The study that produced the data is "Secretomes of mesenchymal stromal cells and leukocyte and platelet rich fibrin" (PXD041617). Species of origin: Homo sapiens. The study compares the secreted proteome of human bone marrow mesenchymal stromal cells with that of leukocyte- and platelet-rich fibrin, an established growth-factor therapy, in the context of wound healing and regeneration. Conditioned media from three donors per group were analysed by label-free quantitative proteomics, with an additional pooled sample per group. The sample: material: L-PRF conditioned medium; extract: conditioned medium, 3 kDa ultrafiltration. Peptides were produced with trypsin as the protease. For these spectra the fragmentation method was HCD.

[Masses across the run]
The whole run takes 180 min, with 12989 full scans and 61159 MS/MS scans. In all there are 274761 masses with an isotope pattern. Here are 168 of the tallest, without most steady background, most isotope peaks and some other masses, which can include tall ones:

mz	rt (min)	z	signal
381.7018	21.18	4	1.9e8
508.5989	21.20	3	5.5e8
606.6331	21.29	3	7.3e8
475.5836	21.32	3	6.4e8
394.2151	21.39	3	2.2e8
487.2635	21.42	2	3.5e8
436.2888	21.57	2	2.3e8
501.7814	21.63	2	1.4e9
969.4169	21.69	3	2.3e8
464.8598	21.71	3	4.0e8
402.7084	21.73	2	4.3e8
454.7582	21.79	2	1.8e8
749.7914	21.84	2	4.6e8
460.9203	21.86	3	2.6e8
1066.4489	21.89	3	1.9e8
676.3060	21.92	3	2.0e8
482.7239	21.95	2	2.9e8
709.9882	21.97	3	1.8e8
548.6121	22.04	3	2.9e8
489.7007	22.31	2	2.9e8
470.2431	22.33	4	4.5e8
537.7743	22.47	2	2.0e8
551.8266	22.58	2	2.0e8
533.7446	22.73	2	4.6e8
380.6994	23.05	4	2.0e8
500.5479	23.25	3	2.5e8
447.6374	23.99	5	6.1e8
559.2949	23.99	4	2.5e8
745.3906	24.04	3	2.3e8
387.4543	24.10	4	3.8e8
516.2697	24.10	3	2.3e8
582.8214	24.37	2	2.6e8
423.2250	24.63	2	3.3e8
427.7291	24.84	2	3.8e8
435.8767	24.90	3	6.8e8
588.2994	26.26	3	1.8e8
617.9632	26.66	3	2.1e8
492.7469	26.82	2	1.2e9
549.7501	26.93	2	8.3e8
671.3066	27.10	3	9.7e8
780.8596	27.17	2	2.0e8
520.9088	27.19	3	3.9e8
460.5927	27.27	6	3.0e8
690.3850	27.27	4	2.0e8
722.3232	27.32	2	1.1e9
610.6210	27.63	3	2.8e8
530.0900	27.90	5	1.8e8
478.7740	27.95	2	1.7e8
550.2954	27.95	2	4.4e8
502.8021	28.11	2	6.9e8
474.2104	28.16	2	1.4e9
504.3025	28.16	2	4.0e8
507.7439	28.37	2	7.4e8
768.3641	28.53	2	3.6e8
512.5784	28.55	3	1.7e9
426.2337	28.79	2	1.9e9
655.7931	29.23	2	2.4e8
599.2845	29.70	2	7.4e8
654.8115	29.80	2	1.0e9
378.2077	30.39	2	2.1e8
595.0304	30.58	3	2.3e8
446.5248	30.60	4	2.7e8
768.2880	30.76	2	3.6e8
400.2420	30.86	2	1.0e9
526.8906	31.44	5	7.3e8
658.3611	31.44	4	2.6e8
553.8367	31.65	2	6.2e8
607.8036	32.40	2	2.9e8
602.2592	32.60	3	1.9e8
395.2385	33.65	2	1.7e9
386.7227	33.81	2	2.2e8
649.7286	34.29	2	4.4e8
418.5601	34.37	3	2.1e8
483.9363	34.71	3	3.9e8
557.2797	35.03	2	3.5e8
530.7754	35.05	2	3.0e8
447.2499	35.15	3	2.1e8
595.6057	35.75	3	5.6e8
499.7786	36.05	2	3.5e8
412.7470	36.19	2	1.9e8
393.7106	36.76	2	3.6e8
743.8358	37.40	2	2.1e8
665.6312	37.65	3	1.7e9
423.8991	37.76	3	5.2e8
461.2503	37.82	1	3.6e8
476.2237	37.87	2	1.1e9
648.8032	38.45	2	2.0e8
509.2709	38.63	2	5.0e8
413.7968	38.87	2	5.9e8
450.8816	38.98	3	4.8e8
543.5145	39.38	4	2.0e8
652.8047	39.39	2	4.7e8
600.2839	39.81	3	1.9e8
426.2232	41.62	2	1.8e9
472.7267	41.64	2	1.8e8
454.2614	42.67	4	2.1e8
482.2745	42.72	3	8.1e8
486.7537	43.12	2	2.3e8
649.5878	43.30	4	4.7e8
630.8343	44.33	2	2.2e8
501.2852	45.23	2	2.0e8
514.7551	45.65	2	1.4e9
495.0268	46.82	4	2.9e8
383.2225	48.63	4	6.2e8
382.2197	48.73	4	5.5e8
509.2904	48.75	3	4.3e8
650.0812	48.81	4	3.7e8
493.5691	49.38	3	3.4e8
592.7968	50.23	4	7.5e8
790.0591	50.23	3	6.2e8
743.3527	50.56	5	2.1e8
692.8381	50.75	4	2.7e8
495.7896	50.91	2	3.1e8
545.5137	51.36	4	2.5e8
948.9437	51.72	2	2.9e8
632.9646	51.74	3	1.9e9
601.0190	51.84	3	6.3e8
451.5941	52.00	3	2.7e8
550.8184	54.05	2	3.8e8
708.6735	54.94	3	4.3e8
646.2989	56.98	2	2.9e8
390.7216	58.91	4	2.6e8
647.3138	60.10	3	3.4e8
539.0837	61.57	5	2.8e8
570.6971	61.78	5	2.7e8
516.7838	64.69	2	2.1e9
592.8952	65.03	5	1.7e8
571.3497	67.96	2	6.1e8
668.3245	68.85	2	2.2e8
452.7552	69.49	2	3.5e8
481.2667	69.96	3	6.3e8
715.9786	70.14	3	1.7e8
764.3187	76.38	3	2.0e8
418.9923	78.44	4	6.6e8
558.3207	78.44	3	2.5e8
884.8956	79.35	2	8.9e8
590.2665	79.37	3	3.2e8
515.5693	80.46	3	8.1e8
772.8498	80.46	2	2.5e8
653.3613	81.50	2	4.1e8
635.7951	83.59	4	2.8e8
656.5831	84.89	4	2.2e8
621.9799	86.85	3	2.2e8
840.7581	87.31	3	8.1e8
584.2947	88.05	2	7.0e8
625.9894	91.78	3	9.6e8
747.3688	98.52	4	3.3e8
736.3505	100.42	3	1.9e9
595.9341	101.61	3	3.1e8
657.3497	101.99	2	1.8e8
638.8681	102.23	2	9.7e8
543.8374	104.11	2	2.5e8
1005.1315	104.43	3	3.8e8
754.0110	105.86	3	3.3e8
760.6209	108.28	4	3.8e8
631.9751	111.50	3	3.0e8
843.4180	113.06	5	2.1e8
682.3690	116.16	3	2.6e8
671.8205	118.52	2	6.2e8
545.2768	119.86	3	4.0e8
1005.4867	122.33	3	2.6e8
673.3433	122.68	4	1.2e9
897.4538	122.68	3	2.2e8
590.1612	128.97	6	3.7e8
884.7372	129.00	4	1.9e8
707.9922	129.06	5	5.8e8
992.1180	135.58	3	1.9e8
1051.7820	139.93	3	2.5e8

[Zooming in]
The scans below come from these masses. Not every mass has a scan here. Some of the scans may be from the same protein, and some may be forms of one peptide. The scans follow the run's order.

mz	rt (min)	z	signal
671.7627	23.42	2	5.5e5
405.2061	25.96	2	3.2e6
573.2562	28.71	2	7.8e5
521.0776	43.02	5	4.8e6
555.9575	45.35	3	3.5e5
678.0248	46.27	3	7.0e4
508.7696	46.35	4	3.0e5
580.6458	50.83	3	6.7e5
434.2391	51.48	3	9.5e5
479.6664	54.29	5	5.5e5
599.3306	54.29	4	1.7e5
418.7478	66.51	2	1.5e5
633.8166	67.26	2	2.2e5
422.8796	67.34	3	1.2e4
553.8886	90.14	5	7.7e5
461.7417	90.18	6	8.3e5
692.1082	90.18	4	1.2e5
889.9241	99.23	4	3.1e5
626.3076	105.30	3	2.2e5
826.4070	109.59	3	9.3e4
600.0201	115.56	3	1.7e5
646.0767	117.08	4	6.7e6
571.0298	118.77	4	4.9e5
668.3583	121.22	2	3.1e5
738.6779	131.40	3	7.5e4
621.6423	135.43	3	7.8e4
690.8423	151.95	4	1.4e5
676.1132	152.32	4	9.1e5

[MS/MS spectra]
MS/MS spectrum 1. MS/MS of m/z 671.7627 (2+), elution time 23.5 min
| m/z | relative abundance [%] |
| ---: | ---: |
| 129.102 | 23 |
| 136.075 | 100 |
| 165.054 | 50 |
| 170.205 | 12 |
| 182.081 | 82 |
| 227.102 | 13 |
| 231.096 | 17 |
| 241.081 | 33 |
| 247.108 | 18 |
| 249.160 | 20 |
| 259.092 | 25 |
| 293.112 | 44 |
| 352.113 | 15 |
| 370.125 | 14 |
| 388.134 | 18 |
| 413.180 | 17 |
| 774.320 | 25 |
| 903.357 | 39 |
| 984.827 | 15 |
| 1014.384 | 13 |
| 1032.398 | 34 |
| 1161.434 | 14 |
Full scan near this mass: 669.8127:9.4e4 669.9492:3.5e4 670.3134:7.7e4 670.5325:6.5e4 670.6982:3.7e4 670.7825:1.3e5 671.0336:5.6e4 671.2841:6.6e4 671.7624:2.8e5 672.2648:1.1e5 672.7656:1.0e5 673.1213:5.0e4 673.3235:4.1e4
Peak assignments: 182.081 (y1 +Y) | 774.320 (b6) | 903.357 (b7 +E) | 1032.398 (b8 +E) | 1161.434 (b9 +E) | 293.112 (y2-H2O) | 1014.384 (b8-H2O) | 231.096 (int(EE-CO)) | 241.081 (int(EE-H2O)) | 259.092 (int(EE)) | 370.125 (int(EEE-H2O)) | 388.134 (int(EEE)) | 136.075 (Imm-Y)
Hits:
1. KEEEEEEEEY, probability 0.90

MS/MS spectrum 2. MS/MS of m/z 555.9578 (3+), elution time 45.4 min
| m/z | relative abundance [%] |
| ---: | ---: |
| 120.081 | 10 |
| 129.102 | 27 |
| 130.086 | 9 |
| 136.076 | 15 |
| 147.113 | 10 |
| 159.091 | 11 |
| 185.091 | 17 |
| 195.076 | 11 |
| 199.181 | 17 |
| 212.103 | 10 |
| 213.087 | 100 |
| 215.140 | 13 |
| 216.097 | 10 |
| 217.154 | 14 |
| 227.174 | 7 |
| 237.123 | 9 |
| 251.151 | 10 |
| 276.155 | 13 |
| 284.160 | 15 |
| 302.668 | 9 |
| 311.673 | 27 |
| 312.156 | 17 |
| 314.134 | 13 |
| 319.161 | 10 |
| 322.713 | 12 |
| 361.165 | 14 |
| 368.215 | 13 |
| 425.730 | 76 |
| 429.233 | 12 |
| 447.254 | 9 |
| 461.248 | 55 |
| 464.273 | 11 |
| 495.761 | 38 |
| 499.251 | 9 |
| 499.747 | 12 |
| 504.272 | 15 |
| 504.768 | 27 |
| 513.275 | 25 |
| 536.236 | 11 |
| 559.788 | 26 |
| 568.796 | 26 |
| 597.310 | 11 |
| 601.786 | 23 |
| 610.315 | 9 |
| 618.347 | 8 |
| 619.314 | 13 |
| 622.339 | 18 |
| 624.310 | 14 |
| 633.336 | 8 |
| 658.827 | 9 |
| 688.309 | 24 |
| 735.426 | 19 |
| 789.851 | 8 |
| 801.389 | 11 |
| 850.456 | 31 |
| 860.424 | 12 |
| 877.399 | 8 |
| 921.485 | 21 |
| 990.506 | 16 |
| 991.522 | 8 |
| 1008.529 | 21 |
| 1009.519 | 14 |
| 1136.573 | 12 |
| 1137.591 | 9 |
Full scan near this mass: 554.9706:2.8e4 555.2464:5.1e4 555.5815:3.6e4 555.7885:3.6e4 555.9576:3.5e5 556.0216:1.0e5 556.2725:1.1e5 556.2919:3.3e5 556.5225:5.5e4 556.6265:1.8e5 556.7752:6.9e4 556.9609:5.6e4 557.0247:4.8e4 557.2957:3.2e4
Peak assignments: 217.154 (y2 +VV) | 429.233 (y4 +PD) | 464.273 (b4) | 276.155 (b5++ +S) | 622.339 (b6 +A) | 311.673 (b6++) | 735.426 (b7 +I) | 368.215 (b7++) | 850.456 (b8 +D) | 425.730 (b8++) | 921.485 (b9 +A) | 461.248 (b9++) | 1008.529 (b10 +S) | 504.768 (b10++) | 1136.573 (b11 +Q) | 568.796 (b11++) | 619.314 (b12++ +T) | 447.254 (b4-NH3) | 302.668 (b6-H2O++) | 990.506 (b10-H2O) | 495.761 (b10-H2O++) | 559.788 (b11-H2O++) | 610.315 (b12-H2O++) | 658.827 (b13-H2O++) | 185.091 (int(PD-CO)) | 213.087 (int(PD)) | 216.097 (int(SQ)) | 251.151 (int(IH)) | 312.156 (int(PDV)) | 314.134 (int(TPD))
Hits:
1. RGIHSAIDASQTPDVV, probability 0.99

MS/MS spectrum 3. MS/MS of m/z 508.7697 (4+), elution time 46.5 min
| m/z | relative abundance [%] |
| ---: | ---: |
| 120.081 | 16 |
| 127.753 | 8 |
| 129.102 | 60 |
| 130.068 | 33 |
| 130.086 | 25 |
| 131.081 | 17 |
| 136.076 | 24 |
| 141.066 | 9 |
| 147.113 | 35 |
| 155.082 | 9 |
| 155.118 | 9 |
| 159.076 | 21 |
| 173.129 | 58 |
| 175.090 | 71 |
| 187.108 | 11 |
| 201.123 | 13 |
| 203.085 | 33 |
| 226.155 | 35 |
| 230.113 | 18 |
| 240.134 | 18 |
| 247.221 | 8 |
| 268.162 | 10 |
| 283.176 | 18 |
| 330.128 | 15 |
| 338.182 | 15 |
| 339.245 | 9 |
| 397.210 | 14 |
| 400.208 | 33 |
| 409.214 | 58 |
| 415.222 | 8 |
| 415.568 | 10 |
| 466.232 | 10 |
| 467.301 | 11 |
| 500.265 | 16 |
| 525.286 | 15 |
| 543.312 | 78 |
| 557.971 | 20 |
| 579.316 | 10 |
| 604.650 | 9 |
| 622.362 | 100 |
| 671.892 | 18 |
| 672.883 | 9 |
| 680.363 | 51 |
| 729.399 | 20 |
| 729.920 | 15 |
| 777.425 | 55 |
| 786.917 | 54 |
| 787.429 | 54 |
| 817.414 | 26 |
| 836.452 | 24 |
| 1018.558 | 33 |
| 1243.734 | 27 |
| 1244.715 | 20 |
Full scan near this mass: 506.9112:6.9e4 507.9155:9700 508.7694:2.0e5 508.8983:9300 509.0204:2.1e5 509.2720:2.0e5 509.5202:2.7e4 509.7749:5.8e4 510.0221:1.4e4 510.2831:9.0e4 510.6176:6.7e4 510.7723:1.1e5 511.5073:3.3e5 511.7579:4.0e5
Peak assignments: 147.113 (y1 +K) | 543.312 (y5) | 680.363 (y6 +H) | 777.425 (y7 +P) | 1018.558 (y9 +LQ) | 1243.734 (y11 +PK) | 622.362 (y11++) | 671.892 (y12++ +V) | 729.399 (y13++ +D) | 786.917 (y14++ +D) | 836.452 (y15++ +V) | 557.971 (y15+++) | 203.085 (b2 +MA) | 129.102 (y1-H2O) | 130.086 (y1-NH3) | 130.068 (y2-NH3++) | 175.090 (a2) | 131.081 (int(GT-CO)) | 141.066 (int(GT-H2O)) | 155.082 (int(PG)) | 159.076 (int(GT)) | 173.129 (int(TV-CO)) | 201.123 (int(TV)) | 226.155 (int(PK)) | 230.113 (int(AGT)) | 268.162 (int(PGL)) | 330.128 (int(VDD)) | 397.210 (int(PGLE))
Hits:
1. MAGTVDDVPKLQPHPGLEK, probability 0.99

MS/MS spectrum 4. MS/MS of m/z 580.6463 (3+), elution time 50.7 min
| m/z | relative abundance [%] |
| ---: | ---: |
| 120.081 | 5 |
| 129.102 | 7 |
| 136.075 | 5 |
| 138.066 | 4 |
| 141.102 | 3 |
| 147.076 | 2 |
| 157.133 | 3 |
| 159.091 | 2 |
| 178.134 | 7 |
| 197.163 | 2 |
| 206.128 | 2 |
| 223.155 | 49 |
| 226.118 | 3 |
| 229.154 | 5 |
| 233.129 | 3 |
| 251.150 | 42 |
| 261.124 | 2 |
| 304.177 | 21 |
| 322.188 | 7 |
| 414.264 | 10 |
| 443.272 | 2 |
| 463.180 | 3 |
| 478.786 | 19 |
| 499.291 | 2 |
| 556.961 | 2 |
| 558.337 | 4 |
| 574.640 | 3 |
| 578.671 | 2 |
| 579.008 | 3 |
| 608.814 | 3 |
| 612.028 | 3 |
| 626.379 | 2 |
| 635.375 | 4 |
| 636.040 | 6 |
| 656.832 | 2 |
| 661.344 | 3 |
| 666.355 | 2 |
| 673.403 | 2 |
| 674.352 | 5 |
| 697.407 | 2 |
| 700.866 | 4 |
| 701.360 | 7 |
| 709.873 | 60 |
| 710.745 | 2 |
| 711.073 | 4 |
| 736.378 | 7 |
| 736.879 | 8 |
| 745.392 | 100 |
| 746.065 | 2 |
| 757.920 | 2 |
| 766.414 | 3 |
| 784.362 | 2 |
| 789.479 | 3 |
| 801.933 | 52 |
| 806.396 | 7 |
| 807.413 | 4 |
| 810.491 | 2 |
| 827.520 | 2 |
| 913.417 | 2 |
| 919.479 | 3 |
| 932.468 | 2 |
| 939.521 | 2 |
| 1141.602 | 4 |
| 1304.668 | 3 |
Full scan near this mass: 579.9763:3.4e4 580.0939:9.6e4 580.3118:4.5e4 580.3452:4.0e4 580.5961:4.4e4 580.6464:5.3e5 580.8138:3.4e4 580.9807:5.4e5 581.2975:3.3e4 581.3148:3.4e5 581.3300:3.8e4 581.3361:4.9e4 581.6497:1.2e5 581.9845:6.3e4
Peak assignments: none made
Hits: no reliable match

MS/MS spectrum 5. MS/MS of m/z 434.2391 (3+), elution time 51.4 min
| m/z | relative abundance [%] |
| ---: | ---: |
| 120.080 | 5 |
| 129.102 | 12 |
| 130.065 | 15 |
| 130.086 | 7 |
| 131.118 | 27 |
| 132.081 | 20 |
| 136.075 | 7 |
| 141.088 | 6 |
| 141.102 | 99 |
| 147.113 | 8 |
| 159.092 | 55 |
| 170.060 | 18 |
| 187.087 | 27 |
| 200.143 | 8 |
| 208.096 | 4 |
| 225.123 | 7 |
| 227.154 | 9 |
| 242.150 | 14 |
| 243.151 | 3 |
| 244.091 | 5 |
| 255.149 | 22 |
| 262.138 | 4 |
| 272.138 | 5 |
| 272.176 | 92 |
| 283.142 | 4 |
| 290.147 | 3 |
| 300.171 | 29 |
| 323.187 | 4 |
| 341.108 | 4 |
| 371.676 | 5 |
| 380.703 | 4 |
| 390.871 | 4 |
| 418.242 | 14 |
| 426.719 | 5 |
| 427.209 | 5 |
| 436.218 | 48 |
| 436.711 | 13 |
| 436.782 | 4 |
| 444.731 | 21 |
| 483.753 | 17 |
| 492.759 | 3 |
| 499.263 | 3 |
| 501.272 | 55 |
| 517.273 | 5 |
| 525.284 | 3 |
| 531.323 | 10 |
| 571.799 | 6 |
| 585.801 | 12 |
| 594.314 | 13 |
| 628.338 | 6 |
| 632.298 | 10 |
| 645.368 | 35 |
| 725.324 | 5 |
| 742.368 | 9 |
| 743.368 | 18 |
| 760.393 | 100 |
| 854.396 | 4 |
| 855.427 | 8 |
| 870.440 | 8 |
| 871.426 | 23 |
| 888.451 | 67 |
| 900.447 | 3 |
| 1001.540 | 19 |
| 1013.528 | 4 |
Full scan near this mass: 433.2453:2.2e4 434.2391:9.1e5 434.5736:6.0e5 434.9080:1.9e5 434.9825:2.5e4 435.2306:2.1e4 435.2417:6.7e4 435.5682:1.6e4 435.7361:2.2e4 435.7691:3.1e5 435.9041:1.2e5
Peak assignments: 147.113 (y1 +K) | 262.138 (y2 +D) | 418.242 (y3 +R) | 531.323 (y4 +I) | 645.368 (y5 +N) | 323.187 (y5++) | 760.393 (y6 +D) | 380.703 (y6++) | 888.451 (y7 +Q) | 444.731 (y7++) | 1001.540 (y8 +L) | 501.272 (y8++) | 594.314 (y9++ +W) | 300.171 (b2 +LW) | 129.102 (y1-H2O) | 130.086 (y1-NH3) | 628.338 (y5-NH3) | 743.368 (y6-NH3) | 870.440 (y7-H2O) | 871.426 (y7-NH3) | 436.218 (y7-NH3++) | 492.759 (y8-NH3++) | 585.801 (y9-NH3++) | 272.176 (a2) | 242.150 (int(LQ)) | 244.091 (int(QD)) | 499.263 (int(DNIR)) | 159.092 (Imm-W)
Hits:
1. LWLQDNIRDK, probability 0.99

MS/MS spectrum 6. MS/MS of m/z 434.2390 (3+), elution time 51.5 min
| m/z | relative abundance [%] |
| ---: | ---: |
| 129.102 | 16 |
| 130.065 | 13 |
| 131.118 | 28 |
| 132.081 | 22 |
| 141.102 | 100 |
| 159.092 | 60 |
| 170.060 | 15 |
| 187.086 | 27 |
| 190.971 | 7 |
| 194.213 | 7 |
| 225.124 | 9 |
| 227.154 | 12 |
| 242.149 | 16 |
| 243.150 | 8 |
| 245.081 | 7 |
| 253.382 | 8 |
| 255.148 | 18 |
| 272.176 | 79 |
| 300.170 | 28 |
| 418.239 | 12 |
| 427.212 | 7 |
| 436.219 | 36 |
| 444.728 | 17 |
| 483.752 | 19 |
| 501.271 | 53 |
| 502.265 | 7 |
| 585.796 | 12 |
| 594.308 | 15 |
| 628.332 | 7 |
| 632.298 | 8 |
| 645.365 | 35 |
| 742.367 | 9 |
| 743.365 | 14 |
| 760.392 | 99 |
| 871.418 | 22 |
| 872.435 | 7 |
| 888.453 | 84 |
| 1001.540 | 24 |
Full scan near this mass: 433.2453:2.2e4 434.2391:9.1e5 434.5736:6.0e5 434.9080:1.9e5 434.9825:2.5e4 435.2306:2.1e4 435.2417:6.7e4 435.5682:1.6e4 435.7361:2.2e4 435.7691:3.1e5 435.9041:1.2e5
The same precursor as scan 5 and at about the same time. Shared peaks include that scan's y3, y5, y6, y7, y7++, y8, y8++ and y9++.
Peak assignments: 418.239 (y3 +RDK) | 645.365 (y5 +NI) | 760.392 (y6 +D) | 888.453 (y7 +Q) | 444.728 (y7++) | 1001.540 (y8 +L) | 501.271 (y8++) | 594.308 (y9++ +W) | 300.170 (b2 +LW) | 129.102 (y1-H2O) | 628.332 (y5-NH3) | 743.365 (y6-NH3) | 871.418 (y7-NH3) | 436.219 (y7-NH3++) | 585.796 (y9-NH3++) | 272.176 (a2) | 242.149 (int(LQ)) | 159.092 (Imm-W)
Hits:
1. LWLQDNIRDK, probability 0.99

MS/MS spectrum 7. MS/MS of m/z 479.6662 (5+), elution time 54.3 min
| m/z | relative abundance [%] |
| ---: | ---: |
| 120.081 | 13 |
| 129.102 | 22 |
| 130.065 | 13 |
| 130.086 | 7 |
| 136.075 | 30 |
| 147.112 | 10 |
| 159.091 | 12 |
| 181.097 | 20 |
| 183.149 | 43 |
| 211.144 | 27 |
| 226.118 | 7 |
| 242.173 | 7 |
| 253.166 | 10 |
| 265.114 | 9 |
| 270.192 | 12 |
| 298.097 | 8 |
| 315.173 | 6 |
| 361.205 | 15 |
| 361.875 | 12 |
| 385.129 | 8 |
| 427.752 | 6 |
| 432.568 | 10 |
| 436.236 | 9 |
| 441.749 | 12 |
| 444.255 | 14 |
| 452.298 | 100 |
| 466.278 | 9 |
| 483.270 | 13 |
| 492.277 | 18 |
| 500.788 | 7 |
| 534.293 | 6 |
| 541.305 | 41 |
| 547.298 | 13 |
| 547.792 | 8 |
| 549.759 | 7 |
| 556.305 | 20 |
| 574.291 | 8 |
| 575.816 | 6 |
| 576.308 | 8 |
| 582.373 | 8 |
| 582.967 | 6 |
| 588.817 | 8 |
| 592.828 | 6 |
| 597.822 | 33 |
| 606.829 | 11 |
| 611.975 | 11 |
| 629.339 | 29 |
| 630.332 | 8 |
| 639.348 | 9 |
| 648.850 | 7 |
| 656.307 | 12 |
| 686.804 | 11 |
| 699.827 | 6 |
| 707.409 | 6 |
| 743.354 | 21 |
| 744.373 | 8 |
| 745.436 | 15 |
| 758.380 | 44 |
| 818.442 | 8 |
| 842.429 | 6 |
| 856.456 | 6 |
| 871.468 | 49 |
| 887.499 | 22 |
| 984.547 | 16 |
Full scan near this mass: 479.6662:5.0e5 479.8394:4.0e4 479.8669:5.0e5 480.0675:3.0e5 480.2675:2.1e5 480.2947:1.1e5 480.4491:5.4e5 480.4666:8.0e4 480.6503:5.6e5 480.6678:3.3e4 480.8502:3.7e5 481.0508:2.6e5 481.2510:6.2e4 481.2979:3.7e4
Peak assignments: 147.112 (y1 +K) | 466.278 (y3 +YR) | 629.339 (y4 +Y) | 315.173 (y4++) | 758.380 (y5 +E) | 871.468 (y6 +I) | 436.236 (y6++) | 984.547 (y7 +L) | 541.305 (y8++ +P) | 361.205 (y8+++) | 270.192 (b2 +IR) | 582.373 (b5 +LQA) | 745.436 (b6 +Y) | 441.749 (b7++ +H) | 492.277 (b8++ +T) | 556.305 (b9++ +Q) | 606.829 (b10++ +T) | 129.102 (y1-H2O) | 130.086 (y1-NH3) | 253.166 (b2-NH3) | 483.270 (b8-H2O++) | 547.298 (b9-H2O++) | 547.792 (b9-NH3++) | 597.822 (b10-H2O++) | 183.149 (int(PL-CO)) | 211.144 (int(PL)) | 136.075 (Imm-Y)
Hits:
1. IRLQAYHTQTTPLIEYYRK, probability 0.99

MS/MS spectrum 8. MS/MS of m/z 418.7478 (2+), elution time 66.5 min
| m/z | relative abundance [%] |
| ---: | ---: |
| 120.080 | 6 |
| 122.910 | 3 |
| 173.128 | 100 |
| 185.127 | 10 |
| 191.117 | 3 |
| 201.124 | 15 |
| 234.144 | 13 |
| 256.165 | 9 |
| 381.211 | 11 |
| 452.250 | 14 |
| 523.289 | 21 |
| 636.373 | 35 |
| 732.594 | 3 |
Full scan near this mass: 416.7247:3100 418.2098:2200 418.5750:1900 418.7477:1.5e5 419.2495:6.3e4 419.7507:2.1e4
Peak assignments: 234.144 (y2 +SK) | 381.211 (y3 +F) | 452.250 (y4 +A) | 523.289 (y5 +A) | 636.373 (y6 +L) | 201.124 (b2 +SI) | 173.128 (a2) | 185.127 (int(LA)) | 256.165 (int(LAA)) | 120.080 (Imm-F)
Hits:
1. SILAAFSK, probability 0.99

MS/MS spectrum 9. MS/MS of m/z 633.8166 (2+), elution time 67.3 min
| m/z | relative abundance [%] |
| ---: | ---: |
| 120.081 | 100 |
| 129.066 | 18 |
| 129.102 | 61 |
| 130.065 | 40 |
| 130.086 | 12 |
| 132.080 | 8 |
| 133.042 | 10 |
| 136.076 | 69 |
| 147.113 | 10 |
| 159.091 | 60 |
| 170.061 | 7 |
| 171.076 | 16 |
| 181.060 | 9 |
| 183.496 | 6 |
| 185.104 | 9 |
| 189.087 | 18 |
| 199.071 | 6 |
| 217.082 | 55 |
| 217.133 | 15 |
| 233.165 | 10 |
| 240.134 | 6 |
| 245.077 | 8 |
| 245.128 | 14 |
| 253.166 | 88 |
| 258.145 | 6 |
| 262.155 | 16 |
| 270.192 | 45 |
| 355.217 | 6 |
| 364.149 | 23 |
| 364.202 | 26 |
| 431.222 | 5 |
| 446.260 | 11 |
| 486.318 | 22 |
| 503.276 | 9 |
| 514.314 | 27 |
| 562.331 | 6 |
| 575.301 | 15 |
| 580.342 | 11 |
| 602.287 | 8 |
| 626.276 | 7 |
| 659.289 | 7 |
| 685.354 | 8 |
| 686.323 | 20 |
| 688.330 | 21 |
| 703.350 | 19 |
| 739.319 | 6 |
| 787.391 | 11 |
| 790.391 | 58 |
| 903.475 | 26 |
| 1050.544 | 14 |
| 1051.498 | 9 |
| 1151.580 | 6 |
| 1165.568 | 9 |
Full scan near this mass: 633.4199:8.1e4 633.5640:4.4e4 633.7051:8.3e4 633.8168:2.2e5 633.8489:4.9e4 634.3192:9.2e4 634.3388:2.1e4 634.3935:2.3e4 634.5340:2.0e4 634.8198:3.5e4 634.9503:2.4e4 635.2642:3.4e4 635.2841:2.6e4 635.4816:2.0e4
Peak assignments: 147.113 (y1 +K) | 446.260 (y4 +GLE) | 575.301 (y5 +E) | 790.391 (y7 +SQ) | 903.475 (y8 +L) | 1050.544 (y9 +F) | 1165.568 (y10 +D) | 217.082 (b2 +TD) | 364.149 (b3 +F) | 129.102 (y1-H2O) | 130.086 (y1-NH3) | 258.145 (y2-H2O) | 685.354 (y6-H2O) | 199.071 (b2-H2O) | 189.087 (a2) | 120.081 (Imm-F)
Hits:
1. TDFLSQEGLEK, probability 0.99

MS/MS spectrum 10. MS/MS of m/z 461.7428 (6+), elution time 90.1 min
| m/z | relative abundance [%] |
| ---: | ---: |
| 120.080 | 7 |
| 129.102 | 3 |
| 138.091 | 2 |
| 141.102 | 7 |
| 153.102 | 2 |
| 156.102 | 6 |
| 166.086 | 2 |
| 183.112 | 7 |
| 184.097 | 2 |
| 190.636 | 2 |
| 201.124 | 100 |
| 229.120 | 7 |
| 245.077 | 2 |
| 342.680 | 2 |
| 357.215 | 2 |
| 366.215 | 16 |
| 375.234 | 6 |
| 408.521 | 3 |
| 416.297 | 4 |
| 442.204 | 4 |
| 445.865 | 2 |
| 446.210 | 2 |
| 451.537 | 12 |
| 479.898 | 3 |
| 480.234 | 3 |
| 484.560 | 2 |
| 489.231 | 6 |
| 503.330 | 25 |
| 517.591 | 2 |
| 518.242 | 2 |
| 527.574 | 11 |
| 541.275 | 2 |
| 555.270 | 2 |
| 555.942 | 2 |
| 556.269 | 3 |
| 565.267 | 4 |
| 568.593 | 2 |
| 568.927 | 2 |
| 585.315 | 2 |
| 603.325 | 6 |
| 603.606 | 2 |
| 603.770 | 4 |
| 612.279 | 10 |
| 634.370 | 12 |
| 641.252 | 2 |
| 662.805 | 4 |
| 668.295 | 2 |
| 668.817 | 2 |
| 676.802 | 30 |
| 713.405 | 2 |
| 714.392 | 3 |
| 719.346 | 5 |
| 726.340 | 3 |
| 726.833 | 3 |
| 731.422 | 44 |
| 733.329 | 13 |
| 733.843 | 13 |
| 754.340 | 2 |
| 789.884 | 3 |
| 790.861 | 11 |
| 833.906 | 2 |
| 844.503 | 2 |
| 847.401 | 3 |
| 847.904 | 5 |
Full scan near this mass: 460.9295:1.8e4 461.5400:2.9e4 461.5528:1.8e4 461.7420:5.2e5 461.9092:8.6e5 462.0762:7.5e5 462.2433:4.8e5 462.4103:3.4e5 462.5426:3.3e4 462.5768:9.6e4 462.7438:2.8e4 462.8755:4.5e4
Peak assignments: 416.297 (y3 +IRK) | 503.330 (y4 +S) | 634.370 (y5 +M) | 731.422 (y6 +P) | 366.215 (y6++) | 844.503 (y7 +I) | 229.120 (b2 +DL) | 603.606 (b16+++) | 129.102 (y1-H2O) | 713.405 (y6-H2O) | 714.392 (y6-NH3) | 201.124 (a2) | 245.077 (int(DE)) | 585.315 (int(PMSIR)) | 120.080 (Imm-F)
Hits:
1. DLDIFDRVGHSTAHDEIIPMSIRK, probability 0.90

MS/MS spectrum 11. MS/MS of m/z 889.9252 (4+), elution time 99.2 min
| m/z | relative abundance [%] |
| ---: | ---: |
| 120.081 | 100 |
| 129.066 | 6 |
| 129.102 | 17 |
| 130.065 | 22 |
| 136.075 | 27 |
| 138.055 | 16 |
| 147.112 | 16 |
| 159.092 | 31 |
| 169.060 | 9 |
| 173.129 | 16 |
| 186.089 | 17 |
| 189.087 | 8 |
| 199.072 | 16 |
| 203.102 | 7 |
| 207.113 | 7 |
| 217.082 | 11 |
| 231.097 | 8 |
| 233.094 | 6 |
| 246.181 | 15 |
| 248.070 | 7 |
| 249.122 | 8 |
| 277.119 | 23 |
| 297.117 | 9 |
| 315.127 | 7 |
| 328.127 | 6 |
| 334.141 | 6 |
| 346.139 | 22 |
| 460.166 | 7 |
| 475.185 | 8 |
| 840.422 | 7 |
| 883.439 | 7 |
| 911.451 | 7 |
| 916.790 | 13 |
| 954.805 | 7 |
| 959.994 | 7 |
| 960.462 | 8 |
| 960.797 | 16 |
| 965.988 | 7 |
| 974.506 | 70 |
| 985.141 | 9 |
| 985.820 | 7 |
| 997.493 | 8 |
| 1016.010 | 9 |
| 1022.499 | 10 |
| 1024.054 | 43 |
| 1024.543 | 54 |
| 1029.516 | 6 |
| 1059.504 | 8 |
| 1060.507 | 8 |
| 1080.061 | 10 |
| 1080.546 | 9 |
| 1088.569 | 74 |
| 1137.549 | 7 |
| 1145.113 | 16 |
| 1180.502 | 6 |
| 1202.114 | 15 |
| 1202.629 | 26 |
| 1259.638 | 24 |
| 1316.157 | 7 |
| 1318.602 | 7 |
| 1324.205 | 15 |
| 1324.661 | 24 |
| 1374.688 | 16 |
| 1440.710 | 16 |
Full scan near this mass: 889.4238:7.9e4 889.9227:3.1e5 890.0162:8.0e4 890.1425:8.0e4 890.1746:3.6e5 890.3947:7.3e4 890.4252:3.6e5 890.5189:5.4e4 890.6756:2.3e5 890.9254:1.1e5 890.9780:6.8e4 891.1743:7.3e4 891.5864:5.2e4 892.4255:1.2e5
Peak assignments: 147.112 (y1 +K) | 246.181 (y2 +V) | 974.506 (y17++) | 1024.054 (y18++ +V) | 1088.569 (y19++ +E) | 1145.113 (y20++ +I) | 1202.114 (y21++ +N) | 1259.638 (y22++ +D) | 1374.688 (y24++ +TE) | 916.790 (y24+++) | 960.462 (y25+++ +M) | 217.082 (b2 +ES) | 129.102 (y1-H2O) | 965.988 (y17-NH3++) | 1080.061 (y19-NH3++) | 199.072 (b2-H2O) | 346.139 (b3-H2O) | 475.185 (b4-H2O) | 189.087 (a2) | 129.066 (int(AG)) | 186.089 (int(GQ)) | 203.102 (int(TE-CO)) | 231.097 (int(TE)) | 233.094 (int(MT)) | 249.122 (int(FE-CO)) | 277.119 (int(FE)) | 297.117 (int(EGQ-H2O)) | 315.127 (int(EGQ)) | 334.141 (int(FEG)) | 460.166 (int(TEDN)) | 120.081 (Imm-F) | 960.797 (y25+++ iso1)
Hits:
1. ESFEGQMTEDNIEVGIC(cam)NEAGFRRLTPTEVK, probability 0.90

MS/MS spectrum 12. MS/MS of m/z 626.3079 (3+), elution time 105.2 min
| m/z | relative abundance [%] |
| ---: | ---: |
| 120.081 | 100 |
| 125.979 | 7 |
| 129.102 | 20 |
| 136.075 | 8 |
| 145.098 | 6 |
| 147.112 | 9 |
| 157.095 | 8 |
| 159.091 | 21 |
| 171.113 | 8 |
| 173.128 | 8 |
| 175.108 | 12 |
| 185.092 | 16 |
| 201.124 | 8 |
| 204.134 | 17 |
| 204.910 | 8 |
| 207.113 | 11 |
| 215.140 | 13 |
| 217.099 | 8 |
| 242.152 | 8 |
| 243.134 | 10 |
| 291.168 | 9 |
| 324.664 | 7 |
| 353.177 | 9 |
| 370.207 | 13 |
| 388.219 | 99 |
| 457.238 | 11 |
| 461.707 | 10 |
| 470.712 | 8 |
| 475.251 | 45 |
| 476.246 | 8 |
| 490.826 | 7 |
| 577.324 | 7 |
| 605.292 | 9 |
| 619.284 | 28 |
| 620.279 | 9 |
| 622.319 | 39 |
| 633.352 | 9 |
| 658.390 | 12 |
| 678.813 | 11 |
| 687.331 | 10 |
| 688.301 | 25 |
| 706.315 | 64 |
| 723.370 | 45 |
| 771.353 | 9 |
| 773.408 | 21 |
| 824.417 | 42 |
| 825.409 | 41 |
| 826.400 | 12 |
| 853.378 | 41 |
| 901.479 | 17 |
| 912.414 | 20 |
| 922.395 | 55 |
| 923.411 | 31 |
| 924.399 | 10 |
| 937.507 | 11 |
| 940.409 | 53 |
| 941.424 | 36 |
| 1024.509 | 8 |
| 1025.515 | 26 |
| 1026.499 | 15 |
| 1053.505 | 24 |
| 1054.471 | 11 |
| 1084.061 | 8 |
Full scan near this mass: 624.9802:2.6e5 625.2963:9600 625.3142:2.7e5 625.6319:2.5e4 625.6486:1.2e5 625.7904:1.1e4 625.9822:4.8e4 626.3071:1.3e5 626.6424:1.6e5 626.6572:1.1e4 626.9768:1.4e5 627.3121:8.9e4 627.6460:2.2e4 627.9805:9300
Peak assignments: 147.112 (y1 +K) | 204.134 (y2 +G) | 291.168 (y3 +S) | 388.219 (y4 +P) | 475.251 (y5 +S) | 622.319 (y6 +F) | 723.370 (y7 +T) | 824.417 (y8 +T) | 937.507 (y9 +L) | 619.284 (b5) | 706.315 (b6 +S) | 853.378 (b7 +F) | 940.409 (b8 +S) | 470.712 (b8++) | 1053.505 (b9 +L) | 129.102 (y1-H2O) | 370.207 (y4-H2O) | 457.238 (y5-H2O) | 605.292 (y6-NH3) | 353.177 (y7-H2O++) | 688.301 (b6-H2O) | 922.395 (b8-H2O) | 461.707 (b8-H2O++) | 157.095 (int(SP-CO)) | 173.128 (int(SL-CO)) | 185.092 (int(SP)) | 201.124 (int(SL)) | 215.140 (int(LT)) | 120.081 (Imm-F) | 136.075 (Imm-Y)
Hits:
1. (ac)-AERGYSFSLTTFSPSGK, probability 0.99

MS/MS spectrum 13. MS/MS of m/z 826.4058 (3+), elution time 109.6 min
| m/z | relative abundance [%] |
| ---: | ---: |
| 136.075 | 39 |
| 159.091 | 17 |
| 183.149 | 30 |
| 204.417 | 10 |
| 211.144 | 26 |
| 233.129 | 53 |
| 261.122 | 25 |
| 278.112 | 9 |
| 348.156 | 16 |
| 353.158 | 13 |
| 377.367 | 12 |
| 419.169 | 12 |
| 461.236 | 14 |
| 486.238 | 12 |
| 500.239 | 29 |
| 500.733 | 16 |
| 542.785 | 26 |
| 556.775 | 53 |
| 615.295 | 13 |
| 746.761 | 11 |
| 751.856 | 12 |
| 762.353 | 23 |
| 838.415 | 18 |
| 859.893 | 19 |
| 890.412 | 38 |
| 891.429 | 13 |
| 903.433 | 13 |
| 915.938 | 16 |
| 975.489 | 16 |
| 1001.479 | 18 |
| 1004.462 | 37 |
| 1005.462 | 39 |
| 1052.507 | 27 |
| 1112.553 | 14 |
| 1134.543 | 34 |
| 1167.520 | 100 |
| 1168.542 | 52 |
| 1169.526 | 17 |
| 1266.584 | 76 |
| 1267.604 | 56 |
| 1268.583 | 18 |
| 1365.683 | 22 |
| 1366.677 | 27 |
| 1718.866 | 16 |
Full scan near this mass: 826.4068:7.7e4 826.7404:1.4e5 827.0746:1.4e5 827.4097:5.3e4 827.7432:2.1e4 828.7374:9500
Peak assignments: 615.295 (y4) | 762.353 (y5 +F) | 890.412 (y7 +GA) | 1004.462 (y8 +N) | 1167.520 (y9 +Y) | 1266.584 (y10 +V) | 1365.683 (y11 +V) | 751.856 (y12++ +H) | 915.938 (y16++) | 1052.507 (y18++ +SW) | 211.144 (b2 +LP) | 461.236 (b4 +YS) | 975.489 (b9) | 1112.553 (b10 +H) | 556.775 (b10++) | 183.149 (a2) | 233.129 (int(PY-CO)) | 261.122 (int(PY)) | 278.112 (int(YN)) | 348.156 (int(PYS)) | 353.158 (int(GTGH)) | 136.075 (Imm-Y) | 159.091 (Imm-W) | 1005.462 (y8 iso1) | 1366.677 (y11 iso1)
Hits:
1. LPYSWIGTGHVVYNGAFYYNR, probability 0.99

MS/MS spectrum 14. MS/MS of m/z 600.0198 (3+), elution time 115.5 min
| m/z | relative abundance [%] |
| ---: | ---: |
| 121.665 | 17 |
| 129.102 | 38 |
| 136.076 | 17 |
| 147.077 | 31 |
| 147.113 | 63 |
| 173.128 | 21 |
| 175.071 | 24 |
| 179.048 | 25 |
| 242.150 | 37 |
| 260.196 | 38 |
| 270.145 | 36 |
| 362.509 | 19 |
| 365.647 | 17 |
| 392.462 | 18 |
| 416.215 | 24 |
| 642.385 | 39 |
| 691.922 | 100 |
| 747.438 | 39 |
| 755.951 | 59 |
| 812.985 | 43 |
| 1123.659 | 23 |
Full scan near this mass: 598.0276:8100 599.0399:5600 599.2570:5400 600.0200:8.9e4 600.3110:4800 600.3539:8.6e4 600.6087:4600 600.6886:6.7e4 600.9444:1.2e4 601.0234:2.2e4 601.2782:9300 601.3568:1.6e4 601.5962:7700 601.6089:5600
Peak assignments: 147.113 (y1 +K) | 260.196 (y2 +L) | 642.385 (y11++) | 691.922 (y12++ +V) | 755.951 (y13++ +Q) | 175.071 (b2 +SS) | 416.215 (b4 +LQ) | 129.102 (y1-H2O) | 747.438 (y13-NH3++) | 270.145 (b3-H2O) | 147.077 (a2) | 242.150 (int(LQ))
Hits:
1. SSLQVEVERLQGLVLK, probability 0.90

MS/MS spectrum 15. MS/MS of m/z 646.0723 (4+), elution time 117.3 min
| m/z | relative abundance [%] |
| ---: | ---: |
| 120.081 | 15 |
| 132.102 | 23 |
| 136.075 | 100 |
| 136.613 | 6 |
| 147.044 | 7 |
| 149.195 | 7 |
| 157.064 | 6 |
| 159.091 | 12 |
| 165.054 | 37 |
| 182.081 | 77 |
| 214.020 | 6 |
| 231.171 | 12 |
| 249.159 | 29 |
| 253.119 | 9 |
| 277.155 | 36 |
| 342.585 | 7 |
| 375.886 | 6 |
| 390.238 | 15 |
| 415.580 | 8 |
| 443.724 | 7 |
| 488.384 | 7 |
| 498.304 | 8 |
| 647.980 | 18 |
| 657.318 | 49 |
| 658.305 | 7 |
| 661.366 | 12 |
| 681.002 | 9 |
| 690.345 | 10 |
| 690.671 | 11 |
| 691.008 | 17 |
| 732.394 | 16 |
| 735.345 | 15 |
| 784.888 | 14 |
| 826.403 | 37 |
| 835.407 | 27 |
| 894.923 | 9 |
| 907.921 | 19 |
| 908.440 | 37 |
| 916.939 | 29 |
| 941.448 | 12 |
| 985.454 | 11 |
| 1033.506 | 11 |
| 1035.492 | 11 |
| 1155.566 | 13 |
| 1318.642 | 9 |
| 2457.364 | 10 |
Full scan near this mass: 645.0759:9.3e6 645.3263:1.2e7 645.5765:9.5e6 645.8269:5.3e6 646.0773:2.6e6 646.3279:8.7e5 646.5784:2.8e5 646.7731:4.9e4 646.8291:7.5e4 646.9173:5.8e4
Peak assignments: 182.081 (y1 +Y) | 253.119 (y2 +A) | 1155.566 (y19++) | 498.304 (b4) | 661.366 (b5 +Y) | 732.394 (b6 +A) | 1033.506 (b8 +WD) | 735.345 (b12++) | 784.888 (b13++ +V) | 835.407 (b14++ +T) | 916.939 (b15++ +Y) | 985.454 (b16++ +H) | 657.318 (b16+++) | 690.345 (b17+++ +V) | 826.403 (b14-H2O++) | 907.921 (b15-H2O++) | 908.440 (b15-NH3++) | 249.159 (int(LY-CO)) | 277.155 (int(LY)) | 390.238 (int(LLY)) | 120.081 (Imm-F) | 136.075 (Imm-Y) | 159.091 (Imm-W)
Hits:
1. DRLLYAWDNGHQVTYHVIFAY, probability 0.99

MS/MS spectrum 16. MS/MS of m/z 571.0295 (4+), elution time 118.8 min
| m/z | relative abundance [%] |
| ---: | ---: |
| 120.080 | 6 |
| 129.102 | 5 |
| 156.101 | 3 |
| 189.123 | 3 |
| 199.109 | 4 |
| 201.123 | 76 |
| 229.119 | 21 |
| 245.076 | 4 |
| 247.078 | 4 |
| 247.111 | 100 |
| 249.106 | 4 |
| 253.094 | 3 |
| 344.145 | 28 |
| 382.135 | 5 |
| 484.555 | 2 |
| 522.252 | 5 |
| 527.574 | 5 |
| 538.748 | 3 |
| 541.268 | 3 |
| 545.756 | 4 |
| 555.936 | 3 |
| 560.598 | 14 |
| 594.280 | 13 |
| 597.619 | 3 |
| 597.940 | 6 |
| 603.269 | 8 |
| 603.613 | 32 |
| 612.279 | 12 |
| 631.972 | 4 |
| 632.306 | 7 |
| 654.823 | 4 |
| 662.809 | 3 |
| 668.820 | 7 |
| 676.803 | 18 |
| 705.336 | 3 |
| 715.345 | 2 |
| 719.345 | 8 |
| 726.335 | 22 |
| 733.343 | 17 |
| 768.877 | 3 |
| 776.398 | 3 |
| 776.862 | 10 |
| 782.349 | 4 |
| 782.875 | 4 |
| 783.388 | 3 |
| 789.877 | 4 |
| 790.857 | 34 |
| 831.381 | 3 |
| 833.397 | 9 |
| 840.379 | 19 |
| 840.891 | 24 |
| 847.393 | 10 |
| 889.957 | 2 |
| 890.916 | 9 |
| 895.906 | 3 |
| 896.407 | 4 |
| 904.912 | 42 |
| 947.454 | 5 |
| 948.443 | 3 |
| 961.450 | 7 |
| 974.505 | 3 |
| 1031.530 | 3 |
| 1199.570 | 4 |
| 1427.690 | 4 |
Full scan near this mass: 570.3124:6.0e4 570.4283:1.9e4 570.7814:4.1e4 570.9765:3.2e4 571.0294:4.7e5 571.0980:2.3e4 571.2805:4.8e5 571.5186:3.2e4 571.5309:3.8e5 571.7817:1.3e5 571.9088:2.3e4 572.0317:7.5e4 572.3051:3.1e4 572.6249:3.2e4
Peak assignments: 247.111 (y2 +PM) | 229.119 (b2 +DL) | 344.145 (b3 +D) | 974.505 (b8) | 1031.530 (b9 +G) | 1427.690 (b13) | 782.875 (b14++ +H) | 522.252 (b14+++) | 840.379 (b15++ +D) | 560.598 (b15+++) | 904.912 (b16++ +E) | 603.613 (b16+++) | 961.450 (b17++ +I) | 705.336 (b13-H2O++) | 831.381 (b15-H2O++) | 895.906 (b16-H2O++) | 896.407 (b16-NH3++) | 201.123 (a2) | 245.076 (int(DE)) | 253.094 (int(HD)) | 382.135 (int(HDE)) | 120.080 (Imm-F)
Hits:
1. DLDIFDRVGHSTAHDEIIPM, probability 0.99

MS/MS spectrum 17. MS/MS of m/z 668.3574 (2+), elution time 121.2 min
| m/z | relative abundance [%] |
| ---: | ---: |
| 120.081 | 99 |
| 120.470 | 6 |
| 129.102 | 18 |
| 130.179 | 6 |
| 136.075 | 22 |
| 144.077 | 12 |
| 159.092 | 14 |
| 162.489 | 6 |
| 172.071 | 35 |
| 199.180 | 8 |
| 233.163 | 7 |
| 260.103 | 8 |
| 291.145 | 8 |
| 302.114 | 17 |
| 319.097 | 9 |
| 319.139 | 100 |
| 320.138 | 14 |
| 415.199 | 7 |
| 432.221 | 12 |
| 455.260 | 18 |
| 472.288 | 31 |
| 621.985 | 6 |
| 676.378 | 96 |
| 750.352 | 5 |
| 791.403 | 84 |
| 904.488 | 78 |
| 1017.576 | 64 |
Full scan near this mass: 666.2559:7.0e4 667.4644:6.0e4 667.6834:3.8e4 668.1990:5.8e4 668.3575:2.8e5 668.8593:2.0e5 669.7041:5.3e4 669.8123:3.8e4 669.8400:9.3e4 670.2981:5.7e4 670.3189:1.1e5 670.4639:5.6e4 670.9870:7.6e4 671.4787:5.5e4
Peak assignments: 472.288 (y4) | 676.378 (y6 +GF) | 791.403 (y7 +D) | 904.488 (y8 +L) | 1017.576 (y9 +L) | 172.071 (b2 +NG) | 319.139 (b3 +F) | 432.221 (b4 +L) | 455.260 (y4-NH3) | 302.114 (b3-NH3) | 415.199 (b4-NH3) | 144.077 (a2) | 291.145 (a3) | 120.081 (Imm-F)
Hits:
1. NGFLLDGFPRTV, probability 0.99

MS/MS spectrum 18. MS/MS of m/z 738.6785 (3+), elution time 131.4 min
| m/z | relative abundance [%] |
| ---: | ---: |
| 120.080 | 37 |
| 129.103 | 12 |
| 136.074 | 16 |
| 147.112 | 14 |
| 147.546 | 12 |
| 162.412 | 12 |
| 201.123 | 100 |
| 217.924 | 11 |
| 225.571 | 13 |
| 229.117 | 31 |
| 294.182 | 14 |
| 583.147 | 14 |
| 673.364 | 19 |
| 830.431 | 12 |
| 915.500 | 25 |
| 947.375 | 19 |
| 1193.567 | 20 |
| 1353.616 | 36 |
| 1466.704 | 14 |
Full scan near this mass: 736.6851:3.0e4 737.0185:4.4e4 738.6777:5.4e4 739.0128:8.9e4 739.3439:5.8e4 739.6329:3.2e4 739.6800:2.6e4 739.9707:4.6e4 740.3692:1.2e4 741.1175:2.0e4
Peak assignments: 147.112 (y1 +K) | 294.182 (y2 +F) | 673.364 (y5 +HEL) | 915.500 (y7 +EL) | 1193.567 (y9 +DY) | 1353.616 (y10 +C(cam)) | 1466.704 (y11 +I) | 229.117 (b2 +DL) | 129.103 (y1-H2O) | 201.123 (a2) | 120.080 (Imm-F) | 136.074 (Imm-Y)
Hits:
1. DLNSNGFIC(cam)DYELHELFK, probability 0.90

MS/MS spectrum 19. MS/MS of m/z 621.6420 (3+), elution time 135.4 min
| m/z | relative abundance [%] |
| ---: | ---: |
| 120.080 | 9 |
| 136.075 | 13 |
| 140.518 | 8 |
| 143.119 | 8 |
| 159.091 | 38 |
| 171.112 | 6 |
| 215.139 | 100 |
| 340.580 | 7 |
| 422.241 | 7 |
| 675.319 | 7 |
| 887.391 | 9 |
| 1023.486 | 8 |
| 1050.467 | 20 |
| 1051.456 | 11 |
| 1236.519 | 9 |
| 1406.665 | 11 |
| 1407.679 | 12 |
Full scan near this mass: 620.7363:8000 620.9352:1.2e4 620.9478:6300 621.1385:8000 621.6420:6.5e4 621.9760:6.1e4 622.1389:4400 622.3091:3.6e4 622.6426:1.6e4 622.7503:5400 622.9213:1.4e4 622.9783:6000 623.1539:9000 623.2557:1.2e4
Peak assignments: 215.139 (y2 +PV) | 887.391 (b9) | 1050.467 (b10 +Y) | 1236.519 (b11 +W) | 675.319 (b12++ +L) | 1406.665 (b13 +G) | 143.119 (int(LG-CO)) | 171.112 (int(LG)) | 120.080 (Imm-F) | 136.075 (Imm-Y) | 159.091 (Imm-W) | 1407.679 (b13 iso1)
Hits:
1. AGFGRPDGEYWLGLEPV, probability 0.90

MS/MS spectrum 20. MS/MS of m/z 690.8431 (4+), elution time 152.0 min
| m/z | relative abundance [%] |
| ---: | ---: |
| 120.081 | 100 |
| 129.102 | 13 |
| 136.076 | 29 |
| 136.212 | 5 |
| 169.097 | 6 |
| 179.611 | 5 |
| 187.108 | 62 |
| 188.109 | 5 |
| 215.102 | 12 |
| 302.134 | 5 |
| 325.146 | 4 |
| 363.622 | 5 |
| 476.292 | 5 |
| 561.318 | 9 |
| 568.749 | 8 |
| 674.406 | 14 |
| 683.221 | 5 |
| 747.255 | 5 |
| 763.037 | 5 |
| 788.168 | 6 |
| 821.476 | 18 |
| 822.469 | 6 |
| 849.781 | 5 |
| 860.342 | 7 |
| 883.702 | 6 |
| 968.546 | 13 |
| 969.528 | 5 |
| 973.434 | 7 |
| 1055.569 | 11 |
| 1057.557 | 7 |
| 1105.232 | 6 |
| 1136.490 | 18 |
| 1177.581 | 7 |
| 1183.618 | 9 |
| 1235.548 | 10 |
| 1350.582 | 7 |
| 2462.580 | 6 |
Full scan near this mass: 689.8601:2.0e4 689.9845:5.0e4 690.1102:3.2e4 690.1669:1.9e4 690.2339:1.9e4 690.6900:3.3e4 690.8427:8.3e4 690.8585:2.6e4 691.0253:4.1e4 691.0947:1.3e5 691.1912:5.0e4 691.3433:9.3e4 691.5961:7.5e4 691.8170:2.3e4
Peak assignments: 561.318 (y5) | 674.406 (y6 +L) | 821.476 (y7 +F) | 968.546 (y8 +F) | 1055.569 (y9 +S) | 1183.618 (y10 +Q) | 215.102 (b2 +DV) | 1235.548 (b10) | 1350.582 (b11 +D) | 129.102 (y1-H2O) | 187.108 (a2) | 302.134 (int(AET)) | 120.081 (Imm-F) | 136.076 (Imm-Y) | 188.109 (a2 iso1)
Hits:
1. DVYLLHESYDDVQQSFFLAETLK, probability 0.90

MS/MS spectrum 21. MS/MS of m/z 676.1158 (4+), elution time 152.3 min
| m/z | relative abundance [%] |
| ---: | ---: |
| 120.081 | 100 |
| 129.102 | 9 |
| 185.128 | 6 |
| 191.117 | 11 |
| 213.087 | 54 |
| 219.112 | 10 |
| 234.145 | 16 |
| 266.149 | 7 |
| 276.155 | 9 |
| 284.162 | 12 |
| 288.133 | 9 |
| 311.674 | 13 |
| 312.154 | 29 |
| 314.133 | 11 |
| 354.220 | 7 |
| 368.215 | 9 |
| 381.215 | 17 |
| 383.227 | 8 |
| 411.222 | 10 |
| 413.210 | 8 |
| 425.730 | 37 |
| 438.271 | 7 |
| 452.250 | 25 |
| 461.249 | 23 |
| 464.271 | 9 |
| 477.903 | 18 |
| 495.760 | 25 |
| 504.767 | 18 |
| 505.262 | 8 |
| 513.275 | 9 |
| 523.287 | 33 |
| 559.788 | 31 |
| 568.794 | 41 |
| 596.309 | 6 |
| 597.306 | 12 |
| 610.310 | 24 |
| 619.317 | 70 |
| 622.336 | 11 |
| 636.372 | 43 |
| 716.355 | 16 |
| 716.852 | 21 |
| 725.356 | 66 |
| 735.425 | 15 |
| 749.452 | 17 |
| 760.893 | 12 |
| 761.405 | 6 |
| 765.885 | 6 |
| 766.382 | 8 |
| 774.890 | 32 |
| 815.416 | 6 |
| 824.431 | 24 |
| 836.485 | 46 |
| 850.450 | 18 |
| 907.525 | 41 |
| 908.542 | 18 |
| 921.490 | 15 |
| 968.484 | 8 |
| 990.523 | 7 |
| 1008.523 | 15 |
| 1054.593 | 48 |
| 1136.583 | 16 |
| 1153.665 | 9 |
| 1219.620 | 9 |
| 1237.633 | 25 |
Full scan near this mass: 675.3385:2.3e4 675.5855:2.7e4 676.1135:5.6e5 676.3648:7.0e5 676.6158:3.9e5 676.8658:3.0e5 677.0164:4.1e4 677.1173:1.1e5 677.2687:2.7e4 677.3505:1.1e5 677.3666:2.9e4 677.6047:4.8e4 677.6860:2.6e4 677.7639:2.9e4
Against scan 2, the neutral mass is about 1035.58 Da heavier. The peaks in common include scan 2's b8++, b9, b9++, b10, b10++, b11, b11++ and b12++.
Peak assignments: 234.145 (y2 +SK) | 381.215 (y3 +F) | 452.250 (y4 +A) | 523.287 (y5 +A) | 636.372 (y6 +L) | 749.452 (y7 +I) | 836.485 (y8 +S) | 907.525 (y9 +A) | 1054.593 (y10 +F) | 1153.665 (y11 +V) | 464.271 (b4) | 276.155 (b5++ +S) | 622.336 (b6 +A) | 311.674 (b6++) | 735.425 (b7 +I) | 368.215 (b7++) | 850.450 (b8 +D) | 425.730 (b8++) | 921.490 (b9 +A) | 461.249 (b9++) | 1008.523 (b10 +S) | 504.767 (b10++) | 1136.583 (b11 +Q) | 568.794 (b11++) | 1237.633 (b12 +T) | 619.317 (b12++) | 413.210 (b12+++) | 725.356 (b14++ +PD) | 774.890 (b15++ +V) | 824.431 (b16++ +V) | 129.102 (y1-H2O) | 495.760 (b10-H2O++) | 559.788 (b11-H2O++) | 1219.620 (b12-H2O) | 610.310 (b12-H2O++) | 716.355 (b14-H2O++) | 716.852 (b14-NH3++) | 765.885 (b15-H2O++) | 766.382 (b15-NH3++) | 815.416 (b16-H2O++) | 968.484 (b19-NH3++) | 185.128 (int(AI)) | 191.117 (int(FA-CO)) | 213.087 (int(PD)) | 219.112 (int(FA)) | 312.154 (int(PDV)) | 314.133 (int(TPD)) | 411.222 (int(PDVV)) | 120.081 (Imm-F)
Hits:
1. RGIHSAIDASQTPDVVFASILAAFSK, probability 0.99

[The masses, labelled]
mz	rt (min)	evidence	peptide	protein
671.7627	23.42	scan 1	KEEEEEEEEY	MLEC
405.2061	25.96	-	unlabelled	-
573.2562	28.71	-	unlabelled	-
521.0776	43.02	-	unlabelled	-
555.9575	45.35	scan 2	RGIHSAIDASQTPDVV	AK2
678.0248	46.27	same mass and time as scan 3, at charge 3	MAGTVDDVPKLQPHPGLEK	MLEC
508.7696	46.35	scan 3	MAGTVDDVPKLQPHPGLEK	MLEC
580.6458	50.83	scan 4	unlabelled	-
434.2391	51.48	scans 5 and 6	LWLQDNIRDK	ITGA6
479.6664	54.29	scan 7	IRLQAYHTQTTPLIEYYRK	AK2
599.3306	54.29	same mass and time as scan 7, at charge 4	IRLQAYHTQTTPLIEYYRK	AK2
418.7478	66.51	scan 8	SILAAFSK	AK2
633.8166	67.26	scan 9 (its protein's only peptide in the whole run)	TDFLSQEGLEK	MPST (rests on one peptide)
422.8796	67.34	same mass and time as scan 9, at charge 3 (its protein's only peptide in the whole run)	TDFLSQEGLEK	MPST (rests on one peptide)
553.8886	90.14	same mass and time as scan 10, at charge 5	DLDIFDRVGHSTAHDEIIPMSIRK	MLEC
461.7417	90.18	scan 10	DLDIFDRVGHSTAHDEIIPMSIRK	MLEC
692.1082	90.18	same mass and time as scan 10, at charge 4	DLDIFDRVGHSTAHDEIIPMSIRK	MLEC
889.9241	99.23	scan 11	ESFEGQMTEDNIEVGIC(cam)NEAGFRRLTPTEVK	PSMA2
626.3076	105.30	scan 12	(ac)-AERGYSFSLTTFSPSGK	PSMA2
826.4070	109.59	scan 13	LPYSWIGTGHVVYNGAFYYNR	OLFML2B
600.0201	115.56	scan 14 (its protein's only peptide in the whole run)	SSLQVEVERLQGLVLK	NEK9 (rests on one peptide)
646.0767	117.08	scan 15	DRLLYAWDNGHQVTYHVIFAY	OLFML2B
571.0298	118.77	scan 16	DLDIFDRVGHSTAHDEIIPM	MLEC
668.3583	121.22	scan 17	NGFLLDGFPRTV	AK2
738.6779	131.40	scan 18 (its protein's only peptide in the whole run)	DLNSNGFIC(cam)DYELHELFK	PLS3 (rests on one peptide)
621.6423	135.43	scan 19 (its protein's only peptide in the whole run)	AGFGRPDGEYWLGLEPV	ANGPTL6 (rests on one peptide)
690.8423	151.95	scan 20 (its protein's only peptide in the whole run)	DVYLLHESYDDVQQSFFLAETLK	MAN1A1 (rests on one peptide)
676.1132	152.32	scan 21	RGIHSAIDASQTPDVVFASILAAFSK	AK2

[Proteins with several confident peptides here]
- Scans 1, 3, 10 and 16: 4 peptides of Malectin (MLEC, Q14165). These scans cover residues 152-175 and 211-239 of its 292 residues.
- Scans 2, 7, 8, 17 and 21: 5 peptides of Adenylate kinase 2, mitochondrial (AK2, P54819). These scans cover residues 94-105 and 185-229 of its 239 residues.
- Scans 11 and 12: 2 peptides of Proteasome subunit alpha type-2 (PSMA2, P25787). These scans cover residues 2-18 and 197-227 of its 234 residues.
- Scans 13 and 15: 2 peptides of Olfactomedin-like protein 2B (OLFML2B, Q68BL8). These scans cover residues 559-579 and 730-750 of its 750 residues.